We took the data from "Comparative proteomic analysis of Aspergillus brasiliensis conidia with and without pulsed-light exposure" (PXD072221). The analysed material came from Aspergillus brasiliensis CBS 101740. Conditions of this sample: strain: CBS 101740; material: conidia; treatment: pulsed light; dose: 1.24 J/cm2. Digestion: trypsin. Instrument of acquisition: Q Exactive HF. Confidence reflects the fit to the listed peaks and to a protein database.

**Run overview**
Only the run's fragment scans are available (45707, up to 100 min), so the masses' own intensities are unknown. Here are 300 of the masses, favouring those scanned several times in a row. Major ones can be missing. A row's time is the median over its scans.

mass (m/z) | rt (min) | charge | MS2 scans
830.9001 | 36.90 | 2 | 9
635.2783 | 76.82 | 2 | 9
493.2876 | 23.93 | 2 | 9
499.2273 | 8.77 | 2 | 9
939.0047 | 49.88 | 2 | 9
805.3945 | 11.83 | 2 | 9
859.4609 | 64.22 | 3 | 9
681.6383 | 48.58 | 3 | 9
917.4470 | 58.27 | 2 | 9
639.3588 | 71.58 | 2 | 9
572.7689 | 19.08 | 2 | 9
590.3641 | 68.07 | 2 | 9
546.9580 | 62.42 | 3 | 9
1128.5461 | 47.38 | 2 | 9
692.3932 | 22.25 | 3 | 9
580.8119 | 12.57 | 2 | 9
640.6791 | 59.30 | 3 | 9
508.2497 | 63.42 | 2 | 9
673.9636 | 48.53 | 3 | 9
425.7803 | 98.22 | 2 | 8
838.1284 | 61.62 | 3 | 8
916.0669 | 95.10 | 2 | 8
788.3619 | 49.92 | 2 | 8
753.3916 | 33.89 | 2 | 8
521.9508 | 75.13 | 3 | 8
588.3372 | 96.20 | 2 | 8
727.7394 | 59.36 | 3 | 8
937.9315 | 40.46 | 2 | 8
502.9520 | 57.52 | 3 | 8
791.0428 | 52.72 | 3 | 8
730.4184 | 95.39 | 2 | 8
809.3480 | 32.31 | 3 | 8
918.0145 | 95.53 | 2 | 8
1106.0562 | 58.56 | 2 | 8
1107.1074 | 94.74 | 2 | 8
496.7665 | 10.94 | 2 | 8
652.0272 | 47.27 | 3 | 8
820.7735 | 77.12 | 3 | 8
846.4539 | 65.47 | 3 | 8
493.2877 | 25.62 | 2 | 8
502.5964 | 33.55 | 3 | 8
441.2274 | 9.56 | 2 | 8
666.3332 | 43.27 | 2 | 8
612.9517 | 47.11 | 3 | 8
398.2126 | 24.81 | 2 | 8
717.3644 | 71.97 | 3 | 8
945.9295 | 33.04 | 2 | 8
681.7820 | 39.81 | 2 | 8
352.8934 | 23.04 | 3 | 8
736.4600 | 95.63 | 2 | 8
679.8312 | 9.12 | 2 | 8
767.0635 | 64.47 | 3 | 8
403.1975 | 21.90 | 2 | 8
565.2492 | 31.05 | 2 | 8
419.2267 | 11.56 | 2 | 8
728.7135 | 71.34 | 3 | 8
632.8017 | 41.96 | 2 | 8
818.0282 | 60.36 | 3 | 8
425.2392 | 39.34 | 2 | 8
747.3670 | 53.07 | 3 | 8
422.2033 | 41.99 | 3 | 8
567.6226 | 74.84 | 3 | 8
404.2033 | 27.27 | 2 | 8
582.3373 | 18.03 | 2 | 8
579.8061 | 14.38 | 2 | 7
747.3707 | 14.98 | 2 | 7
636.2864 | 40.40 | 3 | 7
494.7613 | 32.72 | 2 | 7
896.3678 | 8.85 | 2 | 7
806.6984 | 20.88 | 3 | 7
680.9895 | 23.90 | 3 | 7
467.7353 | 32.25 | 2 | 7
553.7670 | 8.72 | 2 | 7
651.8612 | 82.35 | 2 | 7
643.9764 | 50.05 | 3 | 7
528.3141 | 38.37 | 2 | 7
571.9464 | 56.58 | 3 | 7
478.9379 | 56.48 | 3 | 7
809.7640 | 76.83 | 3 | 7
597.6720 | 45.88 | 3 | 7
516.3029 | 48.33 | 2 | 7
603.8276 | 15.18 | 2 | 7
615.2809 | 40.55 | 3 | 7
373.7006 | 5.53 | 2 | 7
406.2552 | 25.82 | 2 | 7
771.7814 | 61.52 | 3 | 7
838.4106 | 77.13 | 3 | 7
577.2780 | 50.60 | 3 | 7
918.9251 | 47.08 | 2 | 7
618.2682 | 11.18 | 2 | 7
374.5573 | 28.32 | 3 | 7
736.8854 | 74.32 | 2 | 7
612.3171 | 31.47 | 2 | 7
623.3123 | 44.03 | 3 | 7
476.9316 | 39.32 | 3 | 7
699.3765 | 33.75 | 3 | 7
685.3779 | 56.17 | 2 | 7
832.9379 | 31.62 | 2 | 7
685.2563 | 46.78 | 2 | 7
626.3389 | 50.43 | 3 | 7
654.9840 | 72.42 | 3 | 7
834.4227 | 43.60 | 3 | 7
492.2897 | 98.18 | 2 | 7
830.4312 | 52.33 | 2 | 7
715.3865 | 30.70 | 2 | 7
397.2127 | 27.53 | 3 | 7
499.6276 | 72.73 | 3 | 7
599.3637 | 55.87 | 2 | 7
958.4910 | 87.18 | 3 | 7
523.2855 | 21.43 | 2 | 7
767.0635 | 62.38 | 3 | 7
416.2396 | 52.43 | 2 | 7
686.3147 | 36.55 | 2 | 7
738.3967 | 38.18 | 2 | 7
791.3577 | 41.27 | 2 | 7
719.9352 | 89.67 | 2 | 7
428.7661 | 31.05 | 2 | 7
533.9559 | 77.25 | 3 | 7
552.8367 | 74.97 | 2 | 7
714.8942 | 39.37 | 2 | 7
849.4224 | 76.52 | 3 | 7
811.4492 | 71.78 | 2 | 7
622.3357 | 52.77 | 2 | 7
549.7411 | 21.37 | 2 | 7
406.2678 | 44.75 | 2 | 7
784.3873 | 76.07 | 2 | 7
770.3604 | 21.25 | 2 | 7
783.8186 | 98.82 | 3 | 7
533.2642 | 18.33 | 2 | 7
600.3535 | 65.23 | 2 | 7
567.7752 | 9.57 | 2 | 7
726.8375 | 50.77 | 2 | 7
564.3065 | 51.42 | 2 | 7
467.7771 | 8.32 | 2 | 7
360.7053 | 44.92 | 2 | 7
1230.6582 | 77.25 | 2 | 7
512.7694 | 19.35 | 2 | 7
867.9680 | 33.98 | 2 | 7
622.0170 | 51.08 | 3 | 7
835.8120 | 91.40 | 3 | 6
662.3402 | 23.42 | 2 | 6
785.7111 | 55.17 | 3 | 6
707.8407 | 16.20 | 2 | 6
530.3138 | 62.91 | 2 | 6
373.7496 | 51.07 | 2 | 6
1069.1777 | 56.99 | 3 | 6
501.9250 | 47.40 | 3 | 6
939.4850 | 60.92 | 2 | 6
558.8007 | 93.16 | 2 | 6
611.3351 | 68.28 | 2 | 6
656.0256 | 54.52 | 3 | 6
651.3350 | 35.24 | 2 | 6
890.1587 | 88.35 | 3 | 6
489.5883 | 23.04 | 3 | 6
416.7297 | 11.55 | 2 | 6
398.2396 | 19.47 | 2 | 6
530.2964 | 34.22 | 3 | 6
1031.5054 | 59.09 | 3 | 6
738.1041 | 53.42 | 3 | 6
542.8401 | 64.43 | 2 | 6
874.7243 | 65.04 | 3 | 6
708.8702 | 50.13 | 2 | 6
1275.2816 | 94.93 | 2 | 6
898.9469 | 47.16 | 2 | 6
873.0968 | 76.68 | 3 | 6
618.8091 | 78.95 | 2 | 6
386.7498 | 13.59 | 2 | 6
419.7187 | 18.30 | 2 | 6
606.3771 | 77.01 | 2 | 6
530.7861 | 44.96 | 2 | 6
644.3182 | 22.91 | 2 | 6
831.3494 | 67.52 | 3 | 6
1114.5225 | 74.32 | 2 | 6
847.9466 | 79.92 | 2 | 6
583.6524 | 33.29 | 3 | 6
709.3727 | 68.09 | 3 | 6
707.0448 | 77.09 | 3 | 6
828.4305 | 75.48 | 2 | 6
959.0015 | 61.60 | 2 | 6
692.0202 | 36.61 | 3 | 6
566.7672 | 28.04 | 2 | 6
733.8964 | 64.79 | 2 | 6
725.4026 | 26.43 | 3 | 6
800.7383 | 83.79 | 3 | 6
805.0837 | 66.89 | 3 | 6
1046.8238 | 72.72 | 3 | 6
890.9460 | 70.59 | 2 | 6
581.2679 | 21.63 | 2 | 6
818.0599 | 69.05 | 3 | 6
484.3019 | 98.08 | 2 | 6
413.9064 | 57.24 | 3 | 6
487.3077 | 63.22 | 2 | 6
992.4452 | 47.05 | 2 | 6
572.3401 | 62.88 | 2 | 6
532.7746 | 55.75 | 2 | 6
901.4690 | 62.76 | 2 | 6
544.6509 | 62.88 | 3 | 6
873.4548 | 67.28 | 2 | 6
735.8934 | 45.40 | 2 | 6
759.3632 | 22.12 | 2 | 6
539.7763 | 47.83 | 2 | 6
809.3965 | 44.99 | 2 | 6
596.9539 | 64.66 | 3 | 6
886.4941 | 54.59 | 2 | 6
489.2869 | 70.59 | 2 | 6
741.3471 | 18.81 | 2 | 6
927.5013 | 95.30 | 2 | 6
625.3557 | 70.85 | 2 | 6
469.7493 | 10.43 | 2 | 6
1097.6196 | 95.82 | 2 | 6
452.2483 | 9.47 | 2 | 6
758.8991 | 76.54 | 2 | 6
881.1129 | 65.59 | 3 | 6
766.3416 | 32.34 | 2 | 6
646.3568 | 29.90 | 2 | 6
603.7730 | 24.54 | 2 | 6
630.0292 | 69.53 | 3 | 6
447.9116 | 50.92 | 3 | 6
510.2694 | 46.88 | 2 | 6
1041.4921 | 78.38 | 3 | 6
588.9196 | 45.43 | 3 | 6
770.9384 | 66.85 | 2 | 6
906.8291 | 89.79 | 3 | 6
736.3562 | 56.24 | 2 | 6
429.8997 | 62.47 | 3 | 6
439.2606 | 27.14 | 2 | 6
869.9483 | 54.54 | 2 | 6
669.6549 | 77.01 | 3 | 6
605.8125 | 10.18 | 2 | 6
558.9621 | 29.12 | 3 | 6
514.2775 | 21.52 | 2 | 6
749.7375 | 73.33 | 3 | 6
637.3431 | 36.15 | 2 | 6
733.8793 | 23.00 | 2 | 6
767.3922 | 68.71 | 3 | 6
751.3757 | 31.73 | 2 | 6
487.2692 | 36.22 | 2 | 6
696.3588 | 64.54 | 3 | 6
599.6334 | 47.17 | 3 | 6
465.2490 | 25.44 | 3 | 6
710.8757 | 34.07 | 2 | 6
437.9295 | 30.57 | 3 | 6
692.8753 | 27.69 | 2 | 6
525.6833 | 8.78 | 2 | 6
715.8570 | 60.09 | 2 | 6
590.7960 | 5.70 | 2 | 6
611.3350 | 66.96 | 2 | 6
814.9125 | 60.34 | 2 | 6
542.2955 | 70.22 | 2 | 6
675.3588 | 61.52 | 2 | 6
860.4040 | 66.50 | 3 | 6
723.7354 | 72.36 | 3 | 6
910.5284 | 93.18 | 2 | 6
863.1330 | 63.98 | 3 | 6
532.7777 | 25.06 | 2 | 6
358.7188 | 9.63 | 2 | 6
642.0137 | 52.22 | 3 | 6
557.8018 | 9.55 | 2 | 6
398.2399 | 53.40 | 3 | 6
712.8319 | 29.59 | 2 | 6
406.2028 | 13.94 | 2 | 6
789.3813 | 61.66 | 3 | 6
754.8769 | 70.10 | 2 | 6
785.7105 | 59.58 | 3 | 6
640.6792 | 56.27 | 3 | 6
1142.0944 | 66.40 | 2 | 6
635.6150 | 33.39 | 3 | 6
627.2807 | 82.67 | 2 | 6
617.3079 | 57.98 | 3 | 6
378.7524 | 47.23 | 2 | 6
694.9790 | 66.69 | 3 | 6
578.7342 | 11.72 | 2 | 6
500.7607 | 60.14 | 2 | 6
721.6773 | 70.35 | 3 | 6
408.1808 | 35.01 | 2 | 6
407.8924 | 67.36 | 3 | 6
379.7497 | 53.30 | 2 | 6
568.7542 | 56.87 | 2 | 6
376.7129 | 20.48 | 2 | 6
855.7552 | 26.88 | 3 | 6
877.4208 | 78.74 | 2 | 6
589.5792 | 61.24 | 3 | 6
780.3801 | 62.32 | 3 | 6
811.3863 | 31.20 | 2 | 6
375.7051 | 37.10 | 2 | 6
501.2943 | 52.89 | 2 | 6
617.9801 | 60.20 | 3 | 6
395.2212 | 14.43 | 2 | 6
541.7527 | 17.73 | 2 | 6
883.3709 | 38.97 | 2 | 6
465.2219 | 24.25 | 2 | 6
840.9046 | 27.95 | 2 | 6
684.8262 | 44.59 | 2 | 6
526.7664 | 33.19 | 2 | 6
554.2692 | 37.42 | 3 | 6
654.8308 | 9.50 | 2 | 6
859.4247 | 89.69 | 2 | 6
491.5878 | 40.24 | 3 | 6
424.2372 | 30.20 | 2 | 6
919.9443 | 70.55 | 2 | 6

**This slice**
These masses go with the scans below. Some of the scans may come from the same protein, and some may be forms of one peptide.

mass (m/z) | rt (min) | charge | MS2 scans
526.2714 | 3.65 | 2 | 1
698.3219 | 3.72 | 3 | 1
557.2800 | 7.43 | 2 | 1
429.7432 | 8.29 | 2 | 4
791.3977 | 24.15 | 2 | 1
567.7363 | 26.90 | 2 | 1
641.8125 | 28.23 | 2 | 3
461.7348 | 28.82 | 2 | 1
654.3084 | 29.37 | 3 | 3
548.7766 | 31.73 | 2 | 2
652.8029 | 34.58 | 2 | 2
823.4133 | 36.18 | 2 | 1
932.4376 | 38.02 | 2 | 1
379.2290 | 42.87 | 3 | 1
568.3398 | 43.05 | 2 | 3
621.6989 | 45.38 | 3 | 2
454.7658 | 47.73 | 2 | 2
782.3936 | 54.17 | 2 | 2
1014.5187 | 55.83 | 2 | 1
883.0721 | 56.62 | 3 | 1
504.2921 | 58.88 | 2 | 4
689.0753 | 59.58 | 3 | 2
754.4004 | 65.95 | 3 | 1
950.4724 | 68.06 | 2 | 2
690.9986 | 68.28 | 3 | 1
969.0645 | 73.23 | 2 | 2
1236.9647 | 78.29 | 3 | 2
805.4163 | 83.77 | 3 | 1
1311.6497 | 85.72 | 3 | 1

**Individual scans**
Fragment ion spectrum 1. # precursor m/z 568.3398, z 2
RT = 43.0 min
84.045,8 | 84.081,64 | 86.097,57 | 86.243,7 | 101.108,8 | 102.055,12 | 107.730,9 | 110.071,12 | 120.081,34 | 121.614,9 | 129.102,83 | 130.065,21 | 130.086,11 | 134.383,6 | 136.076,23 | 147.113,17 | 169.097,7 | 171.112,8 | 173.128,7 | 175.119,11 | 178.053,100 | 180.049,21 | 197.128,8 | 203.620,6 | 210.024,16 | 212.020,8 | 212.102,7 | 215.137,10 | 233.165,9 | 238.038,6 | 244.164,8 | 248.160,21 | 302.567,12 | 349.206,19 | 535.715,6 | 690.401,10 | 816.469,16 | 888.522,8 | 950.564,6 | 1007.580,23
Proposed sequence: KGFLEIVTTK
Confidence in the match: almost certain, 99%
Other contenders: none
From: Superoxide dismutase (ASPBRDRAFT_39460, A0A1L9URV2)
Assignments:
y1	147.113
y2	248.160
y3	349.206
y6	690.401
y8	950.564
y9	1007.580
b8	888.522
y1-H2O	129.102
y1-NH3	130.086
b2-NH3	169.097
a1	101.108
imm(E-H2O)	84.045
imm(K-NH3)	84.081
imm(L/I)	86.097
imm(E)	102.055
imm(F)	120.081

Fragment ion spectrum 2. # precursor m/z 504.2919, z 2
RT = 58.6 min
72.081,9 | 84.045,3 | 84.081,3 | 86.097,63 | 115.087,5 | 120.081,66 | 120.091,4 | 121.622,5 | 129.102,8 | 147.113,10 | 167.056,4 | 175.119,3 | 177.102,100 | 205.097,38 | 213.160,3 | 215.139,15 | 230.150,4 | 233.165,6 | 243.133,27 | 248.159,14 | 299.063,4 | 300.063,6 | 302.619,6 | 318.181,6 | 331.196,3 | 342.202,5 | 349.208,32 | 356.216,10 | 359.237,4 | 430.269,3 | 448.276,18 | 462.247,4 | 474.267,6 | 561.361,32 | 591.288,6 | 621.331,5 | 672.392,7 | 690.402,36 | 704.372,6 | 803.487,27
Relative to scan 1, the neutral mass is about 128.10 Da lighter. Recurring here: that scan's y1, y2, y3 and y6.
Proposed sequence: GFLEIVTTK
Confidence in the match: almost certain, 99%
Other contenders: none
From: Superoxide dismutase (ASPBRDRAFT_39460, A0A1L9URV2)
Assignments:
y1	147.113
y2	248.159
y3	349.208
y4	448.276
y5	561.361
y6	690.402
y7	803.487
b2	205.097
b3	318.181
y1-H2O	129.102
y2-H2O	230.150
y3-H2O	331.196
y4-H2O	430.269
y6-H2O	672.392
a2	177.102
int. IV	213.160
int. LE-CO	215.139
int. LE	243.133
int. EIV	342.202
int. LEI	356.216
imm(V)	72.081
imm(E-H2O)	84.045
imm(K-NH3)	84.081
imm(L/I)	86.097
imm(F)	120.081

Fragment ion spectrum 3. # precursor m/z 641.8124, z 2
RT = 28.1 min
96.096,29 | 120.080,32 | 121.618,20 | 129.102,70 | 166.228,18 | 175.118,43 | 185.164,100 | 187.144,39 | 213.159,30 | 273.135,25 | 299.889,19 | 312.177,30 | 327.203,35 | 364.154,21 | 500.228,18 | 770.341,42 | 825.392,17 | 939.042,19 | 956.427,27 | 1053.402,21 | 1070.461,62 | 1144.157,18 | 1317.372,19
Proposed sequence: VINWEEAEHR
Confidence in the match: almost certain, 99%
Other contenders: none
From: Superoxide dismutase (ASPBRDRAFT_39460, A0A1L9URV2)
Assignments:
y1	175.118
y2	312.177
y6	770.341
y7	956.427
y8	1070.461
b2	213.159
b3	327.203
a2	185.164

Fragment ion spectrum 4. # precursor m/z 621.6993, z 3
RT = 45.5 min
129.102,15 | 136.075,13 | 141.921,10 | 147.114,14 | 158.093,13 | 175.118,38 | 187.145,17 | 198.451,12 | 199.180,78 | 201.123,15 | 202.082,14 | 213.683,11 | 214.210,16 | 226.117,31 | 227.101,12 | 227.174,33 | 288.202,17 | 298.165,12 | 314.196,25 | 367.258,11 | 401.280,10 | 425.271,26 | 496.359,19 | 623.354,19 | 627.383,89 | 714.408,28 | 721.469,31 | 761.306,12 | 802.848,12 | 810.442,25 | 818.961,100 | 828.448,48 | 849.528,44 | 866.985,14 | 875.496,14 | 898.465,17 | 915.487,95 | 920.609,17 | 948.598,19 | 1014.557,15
Proposed sequence: LLLRPQQVSNSPEIIR
Confidence in the match: almost certain, 99%
Other contenders: none
From: Acetyl-CoA hydrolase (ASPBRDRAFT_125523, A0A1L9UJ45)
Assignments:
y1	175.118
y2	288.202
y3	401.280
y5	627.383
y5²⁺	314.196
y6	714.408
y7	828.448
y8	915.487
y9	1014.557
y14²⁺	818.961
y15²⁺	875.496
b2	227.174
b4	496.359
b6	721.469
b7	849.528
b7²⁺	425.271
b8	948.598
y1-NH3	158.093
y7-H2O	810.442
y8-NH3	898.465
y15-NH3²⁺	866.985
a2	199.180
int. SN	202.082
int. PQ	226.117
int. PE	227.101

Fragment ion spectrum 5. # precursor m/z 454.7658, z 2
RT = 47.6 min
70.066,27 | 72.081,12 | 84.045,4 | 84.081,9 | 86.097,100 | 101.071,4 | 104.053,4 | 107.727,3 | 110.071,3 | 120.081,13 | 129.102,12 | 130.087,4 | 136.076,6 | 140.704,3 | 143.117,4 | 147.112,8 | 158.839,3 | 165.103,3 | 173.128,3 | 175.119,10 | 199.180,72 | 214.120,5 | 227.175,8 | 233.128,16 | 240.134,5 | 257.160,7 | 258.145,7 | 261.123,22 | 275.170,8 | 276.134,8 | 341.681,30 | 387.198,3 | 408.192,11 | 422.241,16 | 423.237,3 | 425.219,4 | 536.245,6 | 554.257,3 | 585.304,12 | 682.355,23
Proposed sequence: LIPYFQK
Confidence in the match: almost certain, 99%
Other contenders: none
From: Phosphoglucomutase (ASPBRDRAFT_26569, A0A1L9UWS2)
Assignments:
y1	147.112
y2	275.170
y3	422.241
y4	585.304
y5	682.355
y5²⁺	341.681
b2	227.175
y1-H2O	129.102
y1-NH3	130.087
y2-H2O	257.160
y2-NH3	258.145
a2	199.180
int. PY-CO	233.128
int. PY	261.123
int. FQ	276.134
int. PYF	408.192
imm(P)	70.066
imm(Q-NH3)	84.045
imm(K-NH3)	84.081
imm(L/I)	86.097
imm(Q)	101.071
imm(F)	120.081
imm(Y)	136.076

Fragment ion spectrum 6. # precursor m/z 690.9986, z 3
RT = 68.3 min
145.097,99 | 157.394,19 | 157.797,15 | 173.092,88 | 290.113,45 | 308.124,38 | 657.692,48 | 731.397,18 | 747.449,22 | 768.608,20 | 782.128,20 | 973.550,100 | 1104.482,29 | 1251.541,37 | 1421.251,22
Proposed sequence: TAVSSNFLFSHLDDDQFK
Confidence in the match: about even, 60%
Other contenders: none
From: cAMP-dependent protein kinase regulatory subunit (ASPBRDRAFT_43348, A0A1L9UJU7), if the peptide is right
Assignments:
y9	1104.482
y10	1251.541
b2	173.092
a2	145.097

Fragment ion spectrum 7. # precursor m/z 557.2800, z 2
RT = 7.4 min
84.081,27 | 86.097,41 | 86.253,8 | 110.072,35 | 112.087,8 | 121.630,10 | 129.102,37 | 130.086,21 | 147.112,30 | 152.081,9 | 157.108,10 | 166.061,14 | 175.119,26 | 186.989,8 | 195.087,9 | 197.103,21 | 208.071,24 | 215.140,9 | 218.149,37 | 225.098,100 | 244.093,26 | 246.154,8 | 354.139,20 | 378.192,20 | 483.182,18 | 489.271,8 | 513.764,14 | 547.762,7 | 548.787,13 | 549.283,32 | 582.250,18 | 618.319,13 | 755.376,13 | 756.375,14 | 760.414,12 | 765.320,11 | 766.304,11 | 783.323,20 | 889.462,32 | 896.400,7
Proposed sequence: SHEEVSNIAK
Confidence in the match: almost certain, 99%
Other contenders: none
From: Conidiation-specific protein 10 (ASPBRDRAFT_39626, A0A1L9USE4)
Assignments:
y1	147.112
y2	218.149
y7	760.414
y8	889.462
y9²⁺	513.764
b2	225.098
b3	354.139
b4	483.182
b5	582.250
b7	783.323
b8	896.400
y1-H2O	129.102
y1-NH3	130.086
b7-H2O	765.320
b7-NH3	766.304
a2	197.103
imm(K-NH3)	84.081
imm(L/I)	86.097
imm(H)	110.072

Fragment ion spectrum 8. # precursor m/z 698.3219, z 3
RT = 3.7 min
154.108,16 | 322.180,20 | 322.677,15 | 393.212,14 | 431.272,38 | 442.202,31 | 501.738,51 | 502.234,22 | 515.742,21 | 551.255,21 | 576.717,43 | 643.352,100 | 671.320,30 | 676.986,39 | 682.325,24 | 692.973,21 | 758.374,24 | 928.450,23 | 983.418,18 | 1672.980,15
Proposed sequence: KGGQSSHSGGFASM(ox)DPDKQR
Confidence in the match: highly likely, 90%
Other contenders: none
From: Conidiation-specific protein 10 (ASPBRDRAFT_39626, A0A1L9USE4)
Assignments:
y3	431.272
y5	643.352
y5²⁺	322.180
y6	758.374
b7	682.325
b10²⁺	442.202
b11²⁺	515.742
b12²⁺	551.255
y8-CH4SO	928.450
precursor-CH4SO³⁺	676.986

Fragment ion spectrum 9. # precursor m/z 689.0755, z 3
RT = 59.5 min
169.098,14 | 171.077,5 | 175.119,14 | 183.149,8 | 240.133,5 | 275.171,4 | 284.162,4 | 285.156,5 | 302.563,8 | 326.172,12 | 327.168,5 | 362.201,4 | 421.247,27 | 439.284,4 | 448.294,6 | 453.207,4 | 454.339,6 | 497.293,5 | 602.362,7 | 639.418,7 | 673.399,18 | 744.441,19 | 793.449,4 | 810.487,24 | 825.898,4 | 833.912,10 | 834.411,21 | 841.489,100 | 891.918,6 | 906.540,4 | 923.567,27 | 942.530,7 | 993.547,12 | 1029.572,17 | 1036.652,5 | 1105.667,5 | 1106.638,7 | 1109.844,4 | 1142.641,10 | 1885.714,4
Proposed sequence: KLLVGQNGILSTPAASNLIR
Confidence in the match: almost certain, 99%
Other contenders: none
From: Phosphoglucomutase (ASPBRDRAFT_26569, A0A1L9UWS2)
Assignments:
y1	175.119
y5	602.362
y6	673.399
y7	744.441
y8	841.489
y8²⁺	421.247
y9	942.530
y10	1029.572
b4	454.339
b6	639.418
b8	810.487
b9	923.567
b10	1036.652
b9-NH3	906.540
b11-H2O	1105.667
int. PA	169.098
int. PAA	240.133
int. VGQ	285.156
int. PAAS	327.168

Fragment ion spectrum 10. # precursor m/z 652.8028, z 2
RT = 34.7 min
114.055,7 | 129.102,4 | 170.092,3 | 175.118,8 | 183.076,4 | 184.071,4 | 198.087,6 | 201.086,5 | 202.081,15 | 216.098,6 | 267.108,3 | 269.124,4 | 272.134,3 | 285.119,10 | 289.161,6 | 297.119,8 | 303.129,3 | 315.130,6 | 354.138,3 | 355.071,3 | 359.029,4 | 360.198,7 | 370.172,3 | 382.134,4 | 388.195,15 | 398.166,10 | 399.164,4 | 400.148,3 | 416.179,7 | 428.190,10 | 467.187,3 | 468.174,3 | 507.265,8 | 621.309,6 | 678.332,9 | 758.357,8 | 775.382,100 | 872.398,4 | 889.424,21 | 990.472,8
Proposed sequence: (ac)-ASNTNPGNFANR
Confidence in the match: almost certain, 99%
Other contenders: none
From: Conidiation-specific protein 10 (ASPBRDRAFT_39626, A0A1L9USE4)
Assignments:
y1	175.118
y2	289.161
y3	360.198
y4	507.265
y5	621.309
y6	678.332
y7	775.382
y7²⁺	388.195
y8	889.424
y9	990.472
b1	114.055
b2	201.086
b3	315.130
b4	416.179
y2-NH3	272.134
y7-NH3	758.357
y8-NH3	872.398
b2-H2O	183.076
b3-H2O	297.119
b4-H2O	398.166
int. SN-H2O	184.071
int. NT-H2O	198.087
int. SN	202.081
int. NT	216.098
int. NPG	269.124
int. SNT-H2O	285.119
int. SNT	303.129
int. TNPG	370.172

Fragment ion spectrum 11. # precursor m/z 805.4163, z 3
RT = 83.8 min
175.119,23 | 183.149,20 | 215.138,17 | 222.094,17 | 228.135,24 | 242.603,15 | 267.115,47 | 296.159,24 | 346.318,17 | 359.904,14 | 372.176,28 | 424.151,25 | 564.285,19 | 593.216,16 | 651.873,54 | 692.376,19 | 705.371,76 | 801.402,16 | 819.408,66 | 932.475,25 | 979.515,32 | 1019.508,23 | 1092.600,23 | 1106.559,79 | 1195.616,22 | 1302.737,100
Proposed sequence: MYEAFLEEVPLLSSLKPYER
Confidence in the match: highly likely, 90%
Other contenders: none
From: cAMP-dependent protein kinase regulatory subunit (ASPBRDRAFT_43348, A0A1L9UJU7)
Assignments:
y1	175.119
y4	564.285
y5	692.376
y8	979.515
y9	1092.600
y11	1302.737
y11²⁺	651.873
b3	424.151
a2	267.115
int. LEE	372.176

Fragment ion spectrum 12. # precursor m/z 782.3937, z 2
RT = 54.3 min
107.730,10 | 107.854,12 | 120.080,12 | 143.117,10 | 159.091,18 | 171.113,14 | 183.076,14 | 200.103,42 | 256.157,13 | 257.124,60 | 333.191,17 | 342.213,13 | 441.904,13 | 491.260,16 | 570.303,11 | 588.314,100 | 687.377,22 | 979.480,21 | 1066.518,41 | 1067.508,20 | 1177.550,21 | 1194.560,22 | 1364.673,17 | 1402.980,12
Proposed sequence: AQGLQSYEVPTGWK
Confidence in the match: almost certain, 99%
Other contenders: none
From: Phosphoglucomutase (ASPBRDRAFT_26569, A0A1L9UWS2)
Assignments:
y2	333.191
y4	491.260
y5	588.314
y6	687.377
y8	979.480
y9	1066.518
y10	1194.560
y12	1364.673
b2	200.103
b3	257.124
y5-H2O	570.303
y10-NH3	1177.550
b2-NH3	183.076
int. GL-CO	143.117
int. GL	171.113
imm(W)	159.091

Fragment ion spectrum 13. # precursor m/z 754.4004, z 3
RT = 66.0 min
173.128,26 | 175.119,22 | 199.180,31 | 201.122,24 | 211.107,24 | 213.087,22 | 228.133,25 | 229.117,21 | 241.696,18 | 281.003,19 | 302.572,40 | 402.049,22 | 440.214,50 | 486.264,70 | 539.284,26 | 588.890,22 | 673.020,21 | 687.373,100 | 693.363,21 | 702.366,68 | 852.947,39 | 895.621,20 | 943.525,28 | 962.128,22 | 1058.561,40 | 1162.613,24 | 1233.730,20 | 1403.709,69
Proposed sequence: (ac)-SVQTVSITPFTDQKPGTSGLR
Confidence in the match: highly likely, 90%
Other contenders: none
From: Phosphoglucomutase (ASPBRDRAFT_26569, A0A1L9UWS2)
Assignments:
y1	175.119
y7	687.373
y9	943.525
y10	1058.561
y13	1403.709
y13²⁺	702.366
y16²⁺	852.947
b2	229.117
y13-H2O²⁺	693.363
b2-H2O	211.107
b4-H2O	440.214
b5-H2O	539.284
a2	201.122
int. VQ	228.133

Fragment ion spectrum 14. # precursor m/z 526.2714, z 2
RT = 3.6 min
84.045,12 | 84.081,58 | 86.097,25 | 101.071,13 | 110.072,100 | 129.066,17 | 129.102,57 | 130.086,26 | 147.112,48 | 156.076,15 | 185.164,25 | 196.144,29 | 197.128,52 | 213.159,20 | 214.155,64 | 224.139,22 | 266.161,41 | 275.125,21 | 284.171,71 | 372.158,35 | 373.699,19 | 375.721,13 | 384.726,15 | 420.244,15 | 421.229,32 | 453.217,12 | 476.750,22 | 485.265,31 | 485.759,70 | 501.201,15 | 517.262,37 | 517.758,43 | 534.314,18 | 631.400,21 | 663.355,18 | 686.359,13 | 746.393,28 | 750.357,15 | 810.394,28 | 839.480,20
Proposed sequence: QIM(ox)ELHHK
Confidence in the match: almost certain, 99%
Other contenders: none
From: Superoxide dismutase (ASPBRDRAFT_39460, A0A1L9URV2)
Assignments:
y1	147.112
y2	284.171
y3	421.229
y4	534.314
y5	663.355
y6	810.394
b7²⁺	453.217
y1-H2O	129.102
y1-NH3	130.086
y2-H2O	266.161
y6-CH4SO	746.393
b2-H2O	224.139
b3-NH3	372.158
b4-NH3	501.201
b6-H2O	750.357
a1	101.071
a2	214.155
precursor-H2O²⁺	517.262
precursor-NH3²⁺	517.758
int. HH	275.125
imm(E-H2O)	84.045
imm(K-NH3)	84.081
imm(L/I)	86.097
imm(H)	110.072

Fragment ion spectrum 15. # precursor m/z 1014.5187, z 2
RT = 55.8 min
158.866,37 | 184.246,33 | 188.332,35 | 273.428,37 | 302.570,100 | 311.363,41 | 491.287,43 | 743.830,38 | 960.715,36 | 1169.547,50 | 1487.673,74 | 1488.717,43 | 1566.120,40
Proposed sequence: KVVDVGNFAYTDLDGSVTK
Confidence in the match: about even, 60%
Other contenders: none
From: Phosphoglucomutase (ASPBRDRAFT_26569, A0A1L9UWS2), if the peptide is right
Assignments:
y5	491.287
y11	1169.547
y14	1487.673

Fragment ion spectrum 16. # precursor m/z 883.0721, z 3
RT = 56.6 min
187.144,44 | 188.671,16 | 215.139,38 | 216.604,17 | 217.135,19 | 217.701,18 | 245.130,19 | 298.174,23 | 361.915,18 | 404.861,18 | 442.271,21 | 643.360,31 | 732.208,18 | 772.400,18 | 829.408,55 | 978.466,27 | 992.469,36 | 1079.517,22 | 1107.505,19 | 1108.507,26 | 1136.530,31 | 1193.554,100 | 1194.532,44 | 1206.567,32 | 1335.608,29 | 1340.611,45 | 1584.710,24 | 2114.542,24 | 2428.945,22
Proposed sequence: SANAAAASSSTGSPFFGGSYGENSGPIR
Confidence in the match: highly likely, 90%
Other contenders: none
From: cAMP-dependent protein kinase regulatory subunit (ASPBRDRAFT_43348, A0A1L9UJU7)
Assignments:
y4	442.271
y6	643.360
y7	772.400
y8	829.408
y9	992.469
y10	1079.517
y11	1136.530
y12	1193.554
y13	1340.611
y23-NH3²⁺	1108.507
int. PF-CO	217.135
int. PF	245.130

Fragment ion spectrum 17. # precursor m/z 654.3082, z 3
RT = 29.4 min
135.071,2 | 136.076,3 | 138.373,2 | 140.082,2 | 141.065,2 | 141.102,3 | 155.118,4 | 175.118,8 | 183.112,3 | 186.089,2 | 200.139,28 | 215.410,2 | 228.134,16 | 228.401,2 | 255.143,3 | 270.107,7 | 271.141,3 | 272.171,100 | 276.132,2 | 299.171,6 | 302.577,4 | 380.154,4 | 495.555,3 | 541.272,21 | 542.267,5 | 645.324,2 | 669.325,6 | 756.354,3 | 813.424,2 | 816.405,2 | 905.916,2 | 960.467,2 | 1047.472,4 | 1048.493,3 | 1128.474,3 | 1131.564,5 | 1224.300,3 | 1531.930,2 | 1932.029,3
Proposed sequence: NIASQGGQASSGSFQPGDPR
Confidence in the match: almost certain, 99%
Other contenders: none
From: Conidiation-specific protein 10 (ASPBRDRAFT_39626, A0A1L9USE4)
Assignments:
y1	175.118
y2	272.171
y5	541.272
y5²⁺	271.141
y6	669.325
y7	816.405
y9	960.467
y10	1047.472
b2	228.134
b3	299.171
b8	756.354
y2-NH3	255.143
b13-NH3	1128.474
a2	200.139
int. QG	186.089
int. PGD	270.107
int. FQ	276.132

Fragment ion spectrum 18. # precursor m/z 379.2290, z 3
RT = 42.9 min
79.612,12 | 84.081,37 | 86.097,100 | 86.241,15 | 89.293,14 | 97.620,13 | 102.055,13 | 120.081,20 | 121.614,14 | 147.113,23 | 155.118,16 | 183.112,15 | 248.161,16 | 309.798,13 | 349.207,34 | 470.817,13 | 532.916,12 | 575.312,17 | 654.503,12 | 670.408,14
Same neutral mass as scan 1, at another charge and at about the same time. The peaks in common include that scan's y1, y2 and y3.
Proposed sequence: KGFLEIVTTK
Confidence in the match: highly likely, 90%
Other contenders: none
From: Superoxide dismutase (ASPBRDRAFT_39460, A0A1L9URV2)
Assignments:
y1	147.113
y2	248.161
y3	349.207
b5	575.312
imm(K-NH3)	84.081
imm(L/I)	86.097
imm(E)	102.055
imm(F)	120.081

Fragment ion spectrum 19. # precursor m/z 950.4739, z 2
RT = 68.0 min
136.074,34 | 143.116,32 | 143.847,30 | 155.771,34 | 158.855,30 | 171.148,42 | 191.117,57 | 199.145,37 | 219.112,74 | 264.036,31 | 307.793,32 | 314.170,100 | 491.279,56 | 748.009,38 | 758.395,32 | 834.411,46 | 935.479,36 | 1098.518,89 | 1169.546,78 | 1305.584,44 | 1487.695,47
Proposed sequence: VVDVGNFAYTDLDGSVTK
Confidence in the match: highly likely, 90%
Other contenders: none
From: Phosphoglucomutase (ASPBRDRAFT_26569, A0A1L9UWS2)
Assignments:
y5	491.279
y8	834.411
y9	935.479
y10	1098.518
y11	1169.546
y14	1487.695
b2	199.145
b3	314.170
a2	171.148
int. FA-CO	191.117
int. FA	219.112
imm(Y)	136.074

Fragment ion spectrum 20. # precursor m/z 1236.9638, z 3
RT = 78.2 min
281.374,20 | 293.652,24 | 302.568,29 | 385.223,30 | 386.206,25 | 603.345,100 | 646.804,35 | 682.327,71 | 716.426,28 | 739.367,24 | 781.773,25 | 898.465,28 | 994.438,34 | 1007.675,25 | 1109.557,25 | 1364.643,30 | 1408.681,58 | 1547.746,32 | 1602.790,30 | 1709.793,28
Proposed sequence: HHQTYVNNLNAALASQASALDSNDITQLISIQQK with an M+2 precursor
Confidence in the match: about even, 40%
Other contenders: HHQTYVNNLNAALASQASALDSN(deam)DITQLISIQQK with an M+1 precursor (less likely, 15%)
From: Superoxide dismutase (ASPBRDRAFT_39460, A0A1L9URV2), if the peptide is right
Assignments for the first candidate:
y5	603.345
y6	716.426
y14	1602.790
b8	994.438
b11²⁺	646.804
b12²⁺	682.327
b14	1547.746
y3-NH3	386.206

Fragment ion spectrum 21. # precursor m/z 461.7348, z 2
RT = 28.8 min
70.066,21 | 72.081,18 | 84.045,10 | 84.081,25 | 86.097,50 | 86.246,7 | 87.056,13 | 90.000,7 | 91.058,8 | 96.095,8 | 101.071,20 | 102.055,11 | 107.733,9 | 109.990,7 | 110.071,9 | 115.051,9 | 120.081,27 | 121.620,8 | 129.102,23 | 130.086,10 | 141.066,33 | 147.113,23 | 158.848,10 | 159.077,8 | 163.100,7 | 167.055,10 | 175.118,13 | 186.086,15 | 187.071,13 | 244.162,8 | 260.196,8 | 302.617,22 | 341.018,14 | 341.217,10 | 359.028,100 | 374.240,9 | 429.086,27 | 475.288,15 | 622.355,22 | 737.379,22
Proposed sequence: GGADFTNLK
Confidence in the match: almost certain, 99%
Other contenders: none
From: Acetyl-CoA hydrolase (ASPBRDRAFT_125523, A0A1L9UJ45)
Assignments:
y1	147.113
y2	260.196
y3	374.240
y4	475.288
y5	622.355
y6	737.379
b2	115.051
b3	186.086
y1-H2O	129.102
y1-NH3	130.086
a2	87.056
imm(K-NH3)	84.081
imm(L/I)	86.097
imm(F)	120.081

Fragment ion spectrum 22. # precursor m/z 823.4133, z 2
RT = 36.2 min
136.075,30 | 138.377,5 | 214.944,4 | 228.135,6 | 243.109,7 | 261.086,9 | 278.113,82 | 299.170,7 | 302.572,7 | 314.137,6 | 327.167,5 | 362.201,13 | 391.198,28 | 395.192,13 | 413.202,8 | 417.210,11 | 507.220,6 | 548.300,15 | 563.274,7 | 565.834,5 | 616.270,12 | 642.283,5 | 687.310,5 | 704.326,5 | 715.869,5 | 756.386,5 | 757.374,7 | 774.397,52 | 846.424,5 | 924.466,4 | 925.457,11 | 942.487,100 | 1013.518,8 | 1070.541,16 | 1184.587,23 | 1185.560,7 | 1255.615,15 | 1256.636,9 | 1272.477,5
Proposed sequence: YNLANGAPAPESVTNK
Confidence in the match: almost certain, 99%
Other contenders: none
From: Phosphoglucomutase (ASPBRDRAFT_26569, A0A1L9UWS2)
Assignments:
y3	362.201
y5	548.300
y7	774.397
y9	942.487
y10	1013.518
y11	1070.541
y12	1184.587
y13	1255.615
b2	278.113
b3	391.198
b7	704.326
b12	1185.560
y7-H2O	756.386
y7-NH3	757.374
y9-H2O	924.466
y9-NH3	925.457
b2-NH3	261.086
b6-NH3	616.270
b7-NH3	687.310
int. NL	228.135
int. ANG	243.109
int. NLA	299.170
int. PAPE	395.192
int. PESV	413.202
imm(Y)	136.075

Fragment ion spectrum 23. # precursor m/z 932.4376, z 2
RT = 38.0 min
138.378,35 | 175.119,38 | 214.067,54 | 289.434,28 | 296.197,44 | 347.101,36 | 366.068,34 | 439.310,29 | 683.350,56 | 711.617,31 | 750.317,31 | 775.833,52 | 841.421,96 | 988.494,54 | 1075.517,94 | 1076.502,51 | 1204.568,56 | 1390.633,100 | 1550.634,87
Proposed sequence: ISIC(cam)GEESFGTGSNHIR
Confidence in the match: almost certain, 99%
Other contenders: none
From: Phosphoglucomutase (ASPBRDRAFT_26569, A0A1L9UWS2)
Assignments:
y1	175.119
y6	683.350
y8	841.421
y9	988.494
y10	1075.517
y11	1204.568
y13	1390.633
y14	1550.634
y14²⁺	775.833
b3-H2O	296.197
int. C(cam)GE	347.101

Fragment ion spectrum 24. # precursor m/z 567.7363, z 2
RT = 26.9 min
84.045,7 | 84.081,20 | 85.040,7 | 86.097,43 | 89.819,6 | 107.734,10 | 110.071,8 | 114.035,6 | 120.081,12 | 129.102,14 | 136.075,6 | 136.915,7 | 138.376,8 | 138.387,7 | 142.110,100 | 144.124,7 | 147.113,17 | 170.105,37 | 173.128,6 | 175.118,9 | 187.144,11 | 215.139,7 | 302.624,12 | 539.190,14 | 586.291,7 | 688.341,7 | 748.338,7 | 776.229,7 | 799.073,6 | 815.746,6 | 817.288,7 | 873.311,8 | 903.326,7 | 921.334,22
Proposed sequence: no peptide assigned

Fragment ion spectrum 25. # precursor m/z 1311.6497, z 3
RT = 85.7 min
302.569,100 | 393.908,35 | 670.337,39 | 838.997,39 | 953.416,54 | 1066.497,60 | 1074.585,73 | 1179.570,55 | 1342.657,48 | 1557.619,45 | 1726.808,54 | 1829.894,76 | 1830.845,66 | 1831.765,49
Proposed sequence: IADALDAIKYPAGSTIISEGDPGDAFYLLESGEADAFK with an M+2 precursor
Confidence in the match: about even, 60%
Other contenders: none
From: cAMP-dependent protein kinase regulatory subunit (ASPBRDRAFT_43348, A0A1L9UJU7), if the peptide is right
Assignments:
y9	953.416
y10	1066.497
y11	1179.570
y12	1342.657
y17	1829.894
b7	670.337
b10	1074.585

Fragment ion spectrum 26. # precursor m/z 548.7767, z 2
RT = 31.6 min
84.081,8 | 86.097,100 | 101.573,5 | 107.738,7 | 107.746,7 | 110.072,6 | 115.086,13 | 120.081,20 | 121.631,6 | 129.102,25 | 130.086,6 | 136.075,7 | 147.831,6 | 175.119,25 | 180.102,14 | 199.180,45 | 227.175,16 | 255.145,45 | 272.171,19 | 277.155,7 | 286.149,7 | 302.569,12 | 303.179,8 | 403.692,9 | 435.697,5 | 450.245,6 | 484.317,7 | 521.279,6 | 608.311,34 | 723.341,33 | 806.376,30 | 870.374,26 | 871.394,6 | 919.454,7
Proposed sequence: ILM(ox)DSAFQR
Confidence in the match: almost certain, 99%
Other contenders: none
From: cAMP-dependent protein kinase regulatory subunit (ASPBRDRAFT_43348, A0A1L9UJU7)
Assignments:
y1	175.119
y2	303.179
y3	450.245
y4	521.279
y5	608.311
y6	723.341
y7	870.374
b2	227.175
y2-NH3	286.149
y7-CH4SO	806.376
a2	199.180
imm(L/I)	86.097
imm(F)	120.081

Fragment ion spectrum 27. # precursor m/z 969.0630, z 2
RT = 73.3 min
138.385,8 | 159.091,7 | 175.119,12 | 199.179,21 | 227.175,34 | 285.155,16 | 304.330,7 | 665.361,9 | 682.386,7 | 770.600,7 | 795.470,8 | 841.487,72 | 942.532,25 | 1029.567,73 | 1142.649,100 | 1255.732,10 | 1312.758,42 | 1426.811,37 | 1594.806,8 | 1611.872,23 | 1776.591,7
Against scan 9, this peptide measures about 128.09 Da lighter. The peaks in common include scan 9's y1, y8, y9 and y10. Moved by the same mass: scan 9's b8 to 682.386 (b7 here), b9 to 795.470 (b8 here).
Proposed sequence: LLVGQNGILSTPAASNLIR
Confidence in the match: almost certain, 99%
Other contenders: none
From: Phosphoglucomutase (ASPBRDRAFT_26569, A0A1L9UWS2)
Assignments:
y1	175.119
y8	841.487
y9	942.532
y10	1029.567
y11	1142.649
y12	1255.732
y13	1312.758
y14	1426.811
y16	1611.872
b2	227.175
b7	682.386
b8	795.470
b7-NH3	665.361
a2	199.179
int. VGQ	285.155

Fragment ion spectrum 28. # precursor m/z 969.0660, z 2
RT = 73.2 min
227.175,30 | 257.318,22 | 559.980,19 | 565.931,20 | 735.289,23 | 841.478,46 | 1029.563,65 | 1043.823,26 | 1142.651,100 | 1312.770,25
The same precursor as scan 27 and at about the same time. The peaks in common include scan 27's b2, y8, y10, y11 and y13.
Proposed sequence: LLVGQNGILSTPAASNLIR
Confidence in the match: highly likely, 90%
Other contenders: none
From: Phosphoglucomutase (ASPBRDRAFT_26569, A0A1L9UWS2)
Assignments:
y8	841.478
y10	1029.563
y11	1142.651
y13	1312.770
b2	227.175

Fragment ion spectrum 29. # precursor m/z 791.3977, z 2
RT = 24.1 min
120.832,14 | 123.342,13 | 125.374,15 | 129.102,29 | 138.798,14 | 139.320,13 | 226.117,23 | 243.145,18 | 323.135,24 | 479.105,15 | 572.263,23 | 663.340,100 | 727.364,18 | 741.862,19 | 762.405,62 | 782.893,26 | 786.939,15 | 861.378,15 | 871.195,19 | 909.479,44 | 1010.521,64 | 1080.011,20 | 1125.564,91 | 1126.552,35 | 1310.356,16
Proposed sequence: VDNKDTFVGSTVSGR
Confidence in the match: highly likely, 90%
Other contenders: none
From: Phosphoglucomutase (ASPBRDRAFT_26569, A0A1L9UWS2)
Assignments:
y7	663.340
y8	762.405
y9	909.479
y10	1010.521
y11	1125.564
y14²⁺	741.862
b5	572.263
precursor-NH3²⁺	782.893
int. NK	243.145

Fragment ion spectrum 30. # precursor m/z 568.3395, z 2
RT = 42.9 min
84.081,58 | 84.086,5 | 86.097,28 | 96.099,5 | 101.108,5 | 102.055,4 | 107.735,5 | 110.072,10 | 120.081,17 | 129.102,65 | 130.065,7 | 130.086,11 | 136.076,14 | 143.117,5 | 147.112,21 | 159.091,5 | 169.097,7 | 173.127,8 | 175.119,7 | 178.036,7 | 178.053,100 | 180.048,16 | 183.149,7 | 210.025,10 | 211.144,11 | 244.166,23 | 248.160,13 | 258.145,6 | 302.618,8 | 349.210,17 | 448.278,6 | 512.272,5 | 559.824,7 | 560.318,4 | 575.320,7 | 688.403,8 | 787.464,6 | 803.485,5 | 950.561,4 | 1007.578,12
The same precursor as scan 1 and at about the same time. The peaks in common include scan 1's y1, y2, y3, y8 and y9.
Proposed sequence: KGFLEIVTTK
Confidence in the match: almost certain, 99%
Other contenders: none
From: Superoxide dismutase (ASPBRDRAFT_39460, A0A1L9URV2)
Assignments:
y1	147.112
y2	248.160
y3	349.210
y4	448.278
y7	803.485
y8	950.561
y9	1007.578
b5	575.320
b6	688.403
b7	787.464
y1-H2O	129.102
y1-NH3	130.086
b2-NH3	169.097
a1	101.108
precursor-NH3²⁺	559.824
imm(K-NH3)	84.081
imm(L/I)	86.097
imm(E)	102.055
imm(F)	120.081

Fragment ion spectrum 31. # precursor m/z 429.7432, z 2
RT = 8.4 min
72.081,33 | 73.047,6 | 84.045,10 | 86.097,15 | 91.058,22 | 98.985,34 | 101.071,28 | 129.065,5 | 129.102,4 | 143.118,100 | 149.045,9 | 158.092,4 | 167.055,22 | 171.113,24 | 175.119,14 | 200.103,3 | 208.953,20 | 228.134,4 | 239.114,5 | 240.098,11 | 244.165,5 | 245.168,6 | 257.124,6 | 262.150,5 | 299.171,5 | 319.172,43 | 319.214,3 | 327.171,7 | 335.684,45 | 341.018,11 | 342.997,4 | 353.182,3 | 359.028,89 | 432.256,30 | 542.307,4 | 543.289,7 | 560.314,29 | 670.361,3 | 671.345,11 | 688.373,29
Proposed sequence: AVQQLGSR
Confidence in the match: almost certain, 99%
Other contenders: none
From: Ferritin-like domain-containing protein (ASPBRDRAFT_42178, A0A1L9ULG4)
Assignments:
y1	175.119
y2	262.150
y3	319.172
y4	432.256
y5	560.314
y6	688.373
b2	171.113
b3	299.171
y1-NH3	158.092
y5-H2O	542.307
y5-NH3	543.289
y6-H2O	670.361
y6-NH3	671.345
y6-H2O²⁺	335.684
a2	143.118
int. VQ	228.134
int. QQ	257.124
imm(V)	72.081
imm(Q-NH3)	84.045
imm(L/I)	86.097
imm(Q)	101.071

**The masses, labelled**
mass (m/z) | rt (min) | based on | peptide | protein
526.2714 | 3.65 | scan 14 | QIM(ox)ELHHK | Superoxide dismutase (A0A1L9URV2)
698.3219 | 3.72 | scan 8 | KGGQSSHSGGFASM(ox)DPDKQR | Conidiation-specific protein 10 (A0A1L9USE4)
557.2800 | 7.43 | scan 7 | SHEEVSNIAK | Conidiation-specific protein 10 (A0A1L9USE4)
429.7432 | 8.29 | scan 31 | AVQQLGSR | Ferritin-like domain-containing protein (A0A1L9ULG4)
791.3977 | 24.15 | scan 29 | VDNKDTFVGSTVSGR | Phosphoglucomutase (A0A1L9UWS2)
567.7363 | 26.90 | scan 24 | unlabelled | -
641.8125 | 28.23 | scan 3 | VINWEEAEHR | Superoxide dismutase (A0A1L9URV2)
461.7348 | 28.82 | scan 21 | GGADFTNLK | Acetyl-CoA hydrolase (A0A1L9UJ45)
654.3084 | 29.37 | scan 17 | NIASQGGQASSGSFQPGDPR | Conidiation-specific protein 10 (A0A1L9USE4)
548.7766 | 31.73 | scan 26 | ILM(ox)DSAFQR | cAMP-dependent protein kinase regulatory subunit (A0A1L9UJU7)
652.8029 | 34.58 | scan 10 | (ac)-ASNTNPGNFANR | Conidiation-specific protein 10 (A0A1L9USE4)
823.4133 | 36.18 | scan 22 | YNLANGAPAPESVTNK | Phosphoglucomutase (A0A1L9UWS2)
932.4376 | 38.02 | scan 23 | ISIC(cam)GEESFGTGSNHIR | Phosphoglucomutase (A0A1L9UWS2)
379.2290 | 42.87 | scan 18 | KGFLEIVTTK | Superoxide dismutase (A0A1L9URV2)
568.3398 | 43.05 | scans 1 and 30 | KGFLEIVTTK | Superoxide dismutase (A0A1L9URV2)
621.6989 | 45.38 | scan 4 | LLLRPQQVSNSPEIIR | Acetyl-CoA hydrolase (A0A1L9UJ45)
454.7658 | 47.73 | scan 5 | LIPYFQK | Phosphoglucomutase (A0A1L9UWS2)
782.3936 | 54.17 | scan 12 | AQGLQSYEVPTGWK | Phosphoglucomutase (A0A1L9UWS2)
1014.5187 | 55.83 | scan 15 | KVVDVGNFAYTDLDGSVTK (uncertain) | Phosphoglucomutase (A0A1L9UWS2), if the peptide is right
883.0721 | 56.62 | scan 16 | SANAAAASSSTGSPFFGGSYGENSGPIR | cAMP-dependent protein kinase regulatory subunit (A0A1L9UJU7)
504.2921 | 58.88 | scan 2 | GFLEIVTTK | Superoxide dismutase (A0A1L9URV2)
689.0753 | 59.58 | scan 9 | KLLVGQNGILSTPAASNLIR | Phosphoglucomutase (A0A1L9UWS2)
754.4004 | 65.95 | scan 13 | (ac)-SVQTVSITPFTDQKPGTSGLR | Phosphoglucomutase (A0A1L9UWS2)
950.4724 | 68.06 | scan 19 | VVDVGNFAYTDLDGSVTK | Phosphoglucomutase (A0A1L9UWS2)
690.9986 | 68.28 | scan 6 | TAVSSNFLFSHLDDDQFK (uncertain) | cAMP-dependent protein kinase regulatory subunit (A0A1L9UJU7), if the peptide is right
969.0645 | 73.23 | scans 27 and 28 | LLVGQNGILSTPAASNLIR | Phosphoglucomutase (A0A1L9UWS2)
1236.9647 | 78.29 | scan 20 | HHQTYVNNLNAALASQASALDSNDITQLISIQQK with an M+2 precursor (only a guess) | Superoxide dismutase (A0A1L9URV2), if the peptide is right
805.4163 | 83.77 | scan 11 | MYEAFLEEVPLLSSLKPYER | cAMP-dependent protein kinase regulatory subunit (A0A1L9UJU7)
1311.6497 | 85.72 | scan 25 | IADALDAIKYPAGSTIISEGDPGDAFYLLESGEADAFK with an M+2 precursor (uncertain) | cAMP-dependent protein kinase regulatory subunit (A0A1L9UJU7), if the peptide is right

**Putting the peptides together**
- Scans 1, 2, 3, 14, 18 and 30: 4 peptides of Superoxide dismutase (ASPBRDRAFT_39460, A0A1L9URV2). These scans cover residues 24-31, 140-149 and 188-197 of its 210 residues. Scan 20 may belong here too.
- Scans 4 and 21: 2 peptides of Acetyl-CoA hydrolase (ASPBRDRAFT_125523, A0A1L9UJ45). These scans cover residues 292-300 and 348-363 of its 525 residues.
- Scans 5, 9, 12, 13, 19, 22, 23, 27, 28 and 29: 9 peptides of Phosphoglucomutase (ASPBRDRAFT_26569, A0A1L9UWS2). These scans cover residues 2-22, 82-101, 128-143, 309-315, 337-350, 361-377, 446-460 and 462-479 of its 555 residues. Scan 15 may belong here too.
- Scans 7, 8, 10 and 17: 4 peptides of Conidiation-specific protein 10 (ASPBRDRAFT_39626, A0A1L9USE4). These scans cover residues 2-63 of its 87 residues.
- Scans 11, 16 and 26: 3 peptides of cAMP-dependent protein kinase regulatory subunit (ASPBRDRAFT_43348, A0A1L9UJU7). These scans cover residues 46-73, 271-279 and 282-301 of its 411 residues. Scans 6 and 25 may belong here too.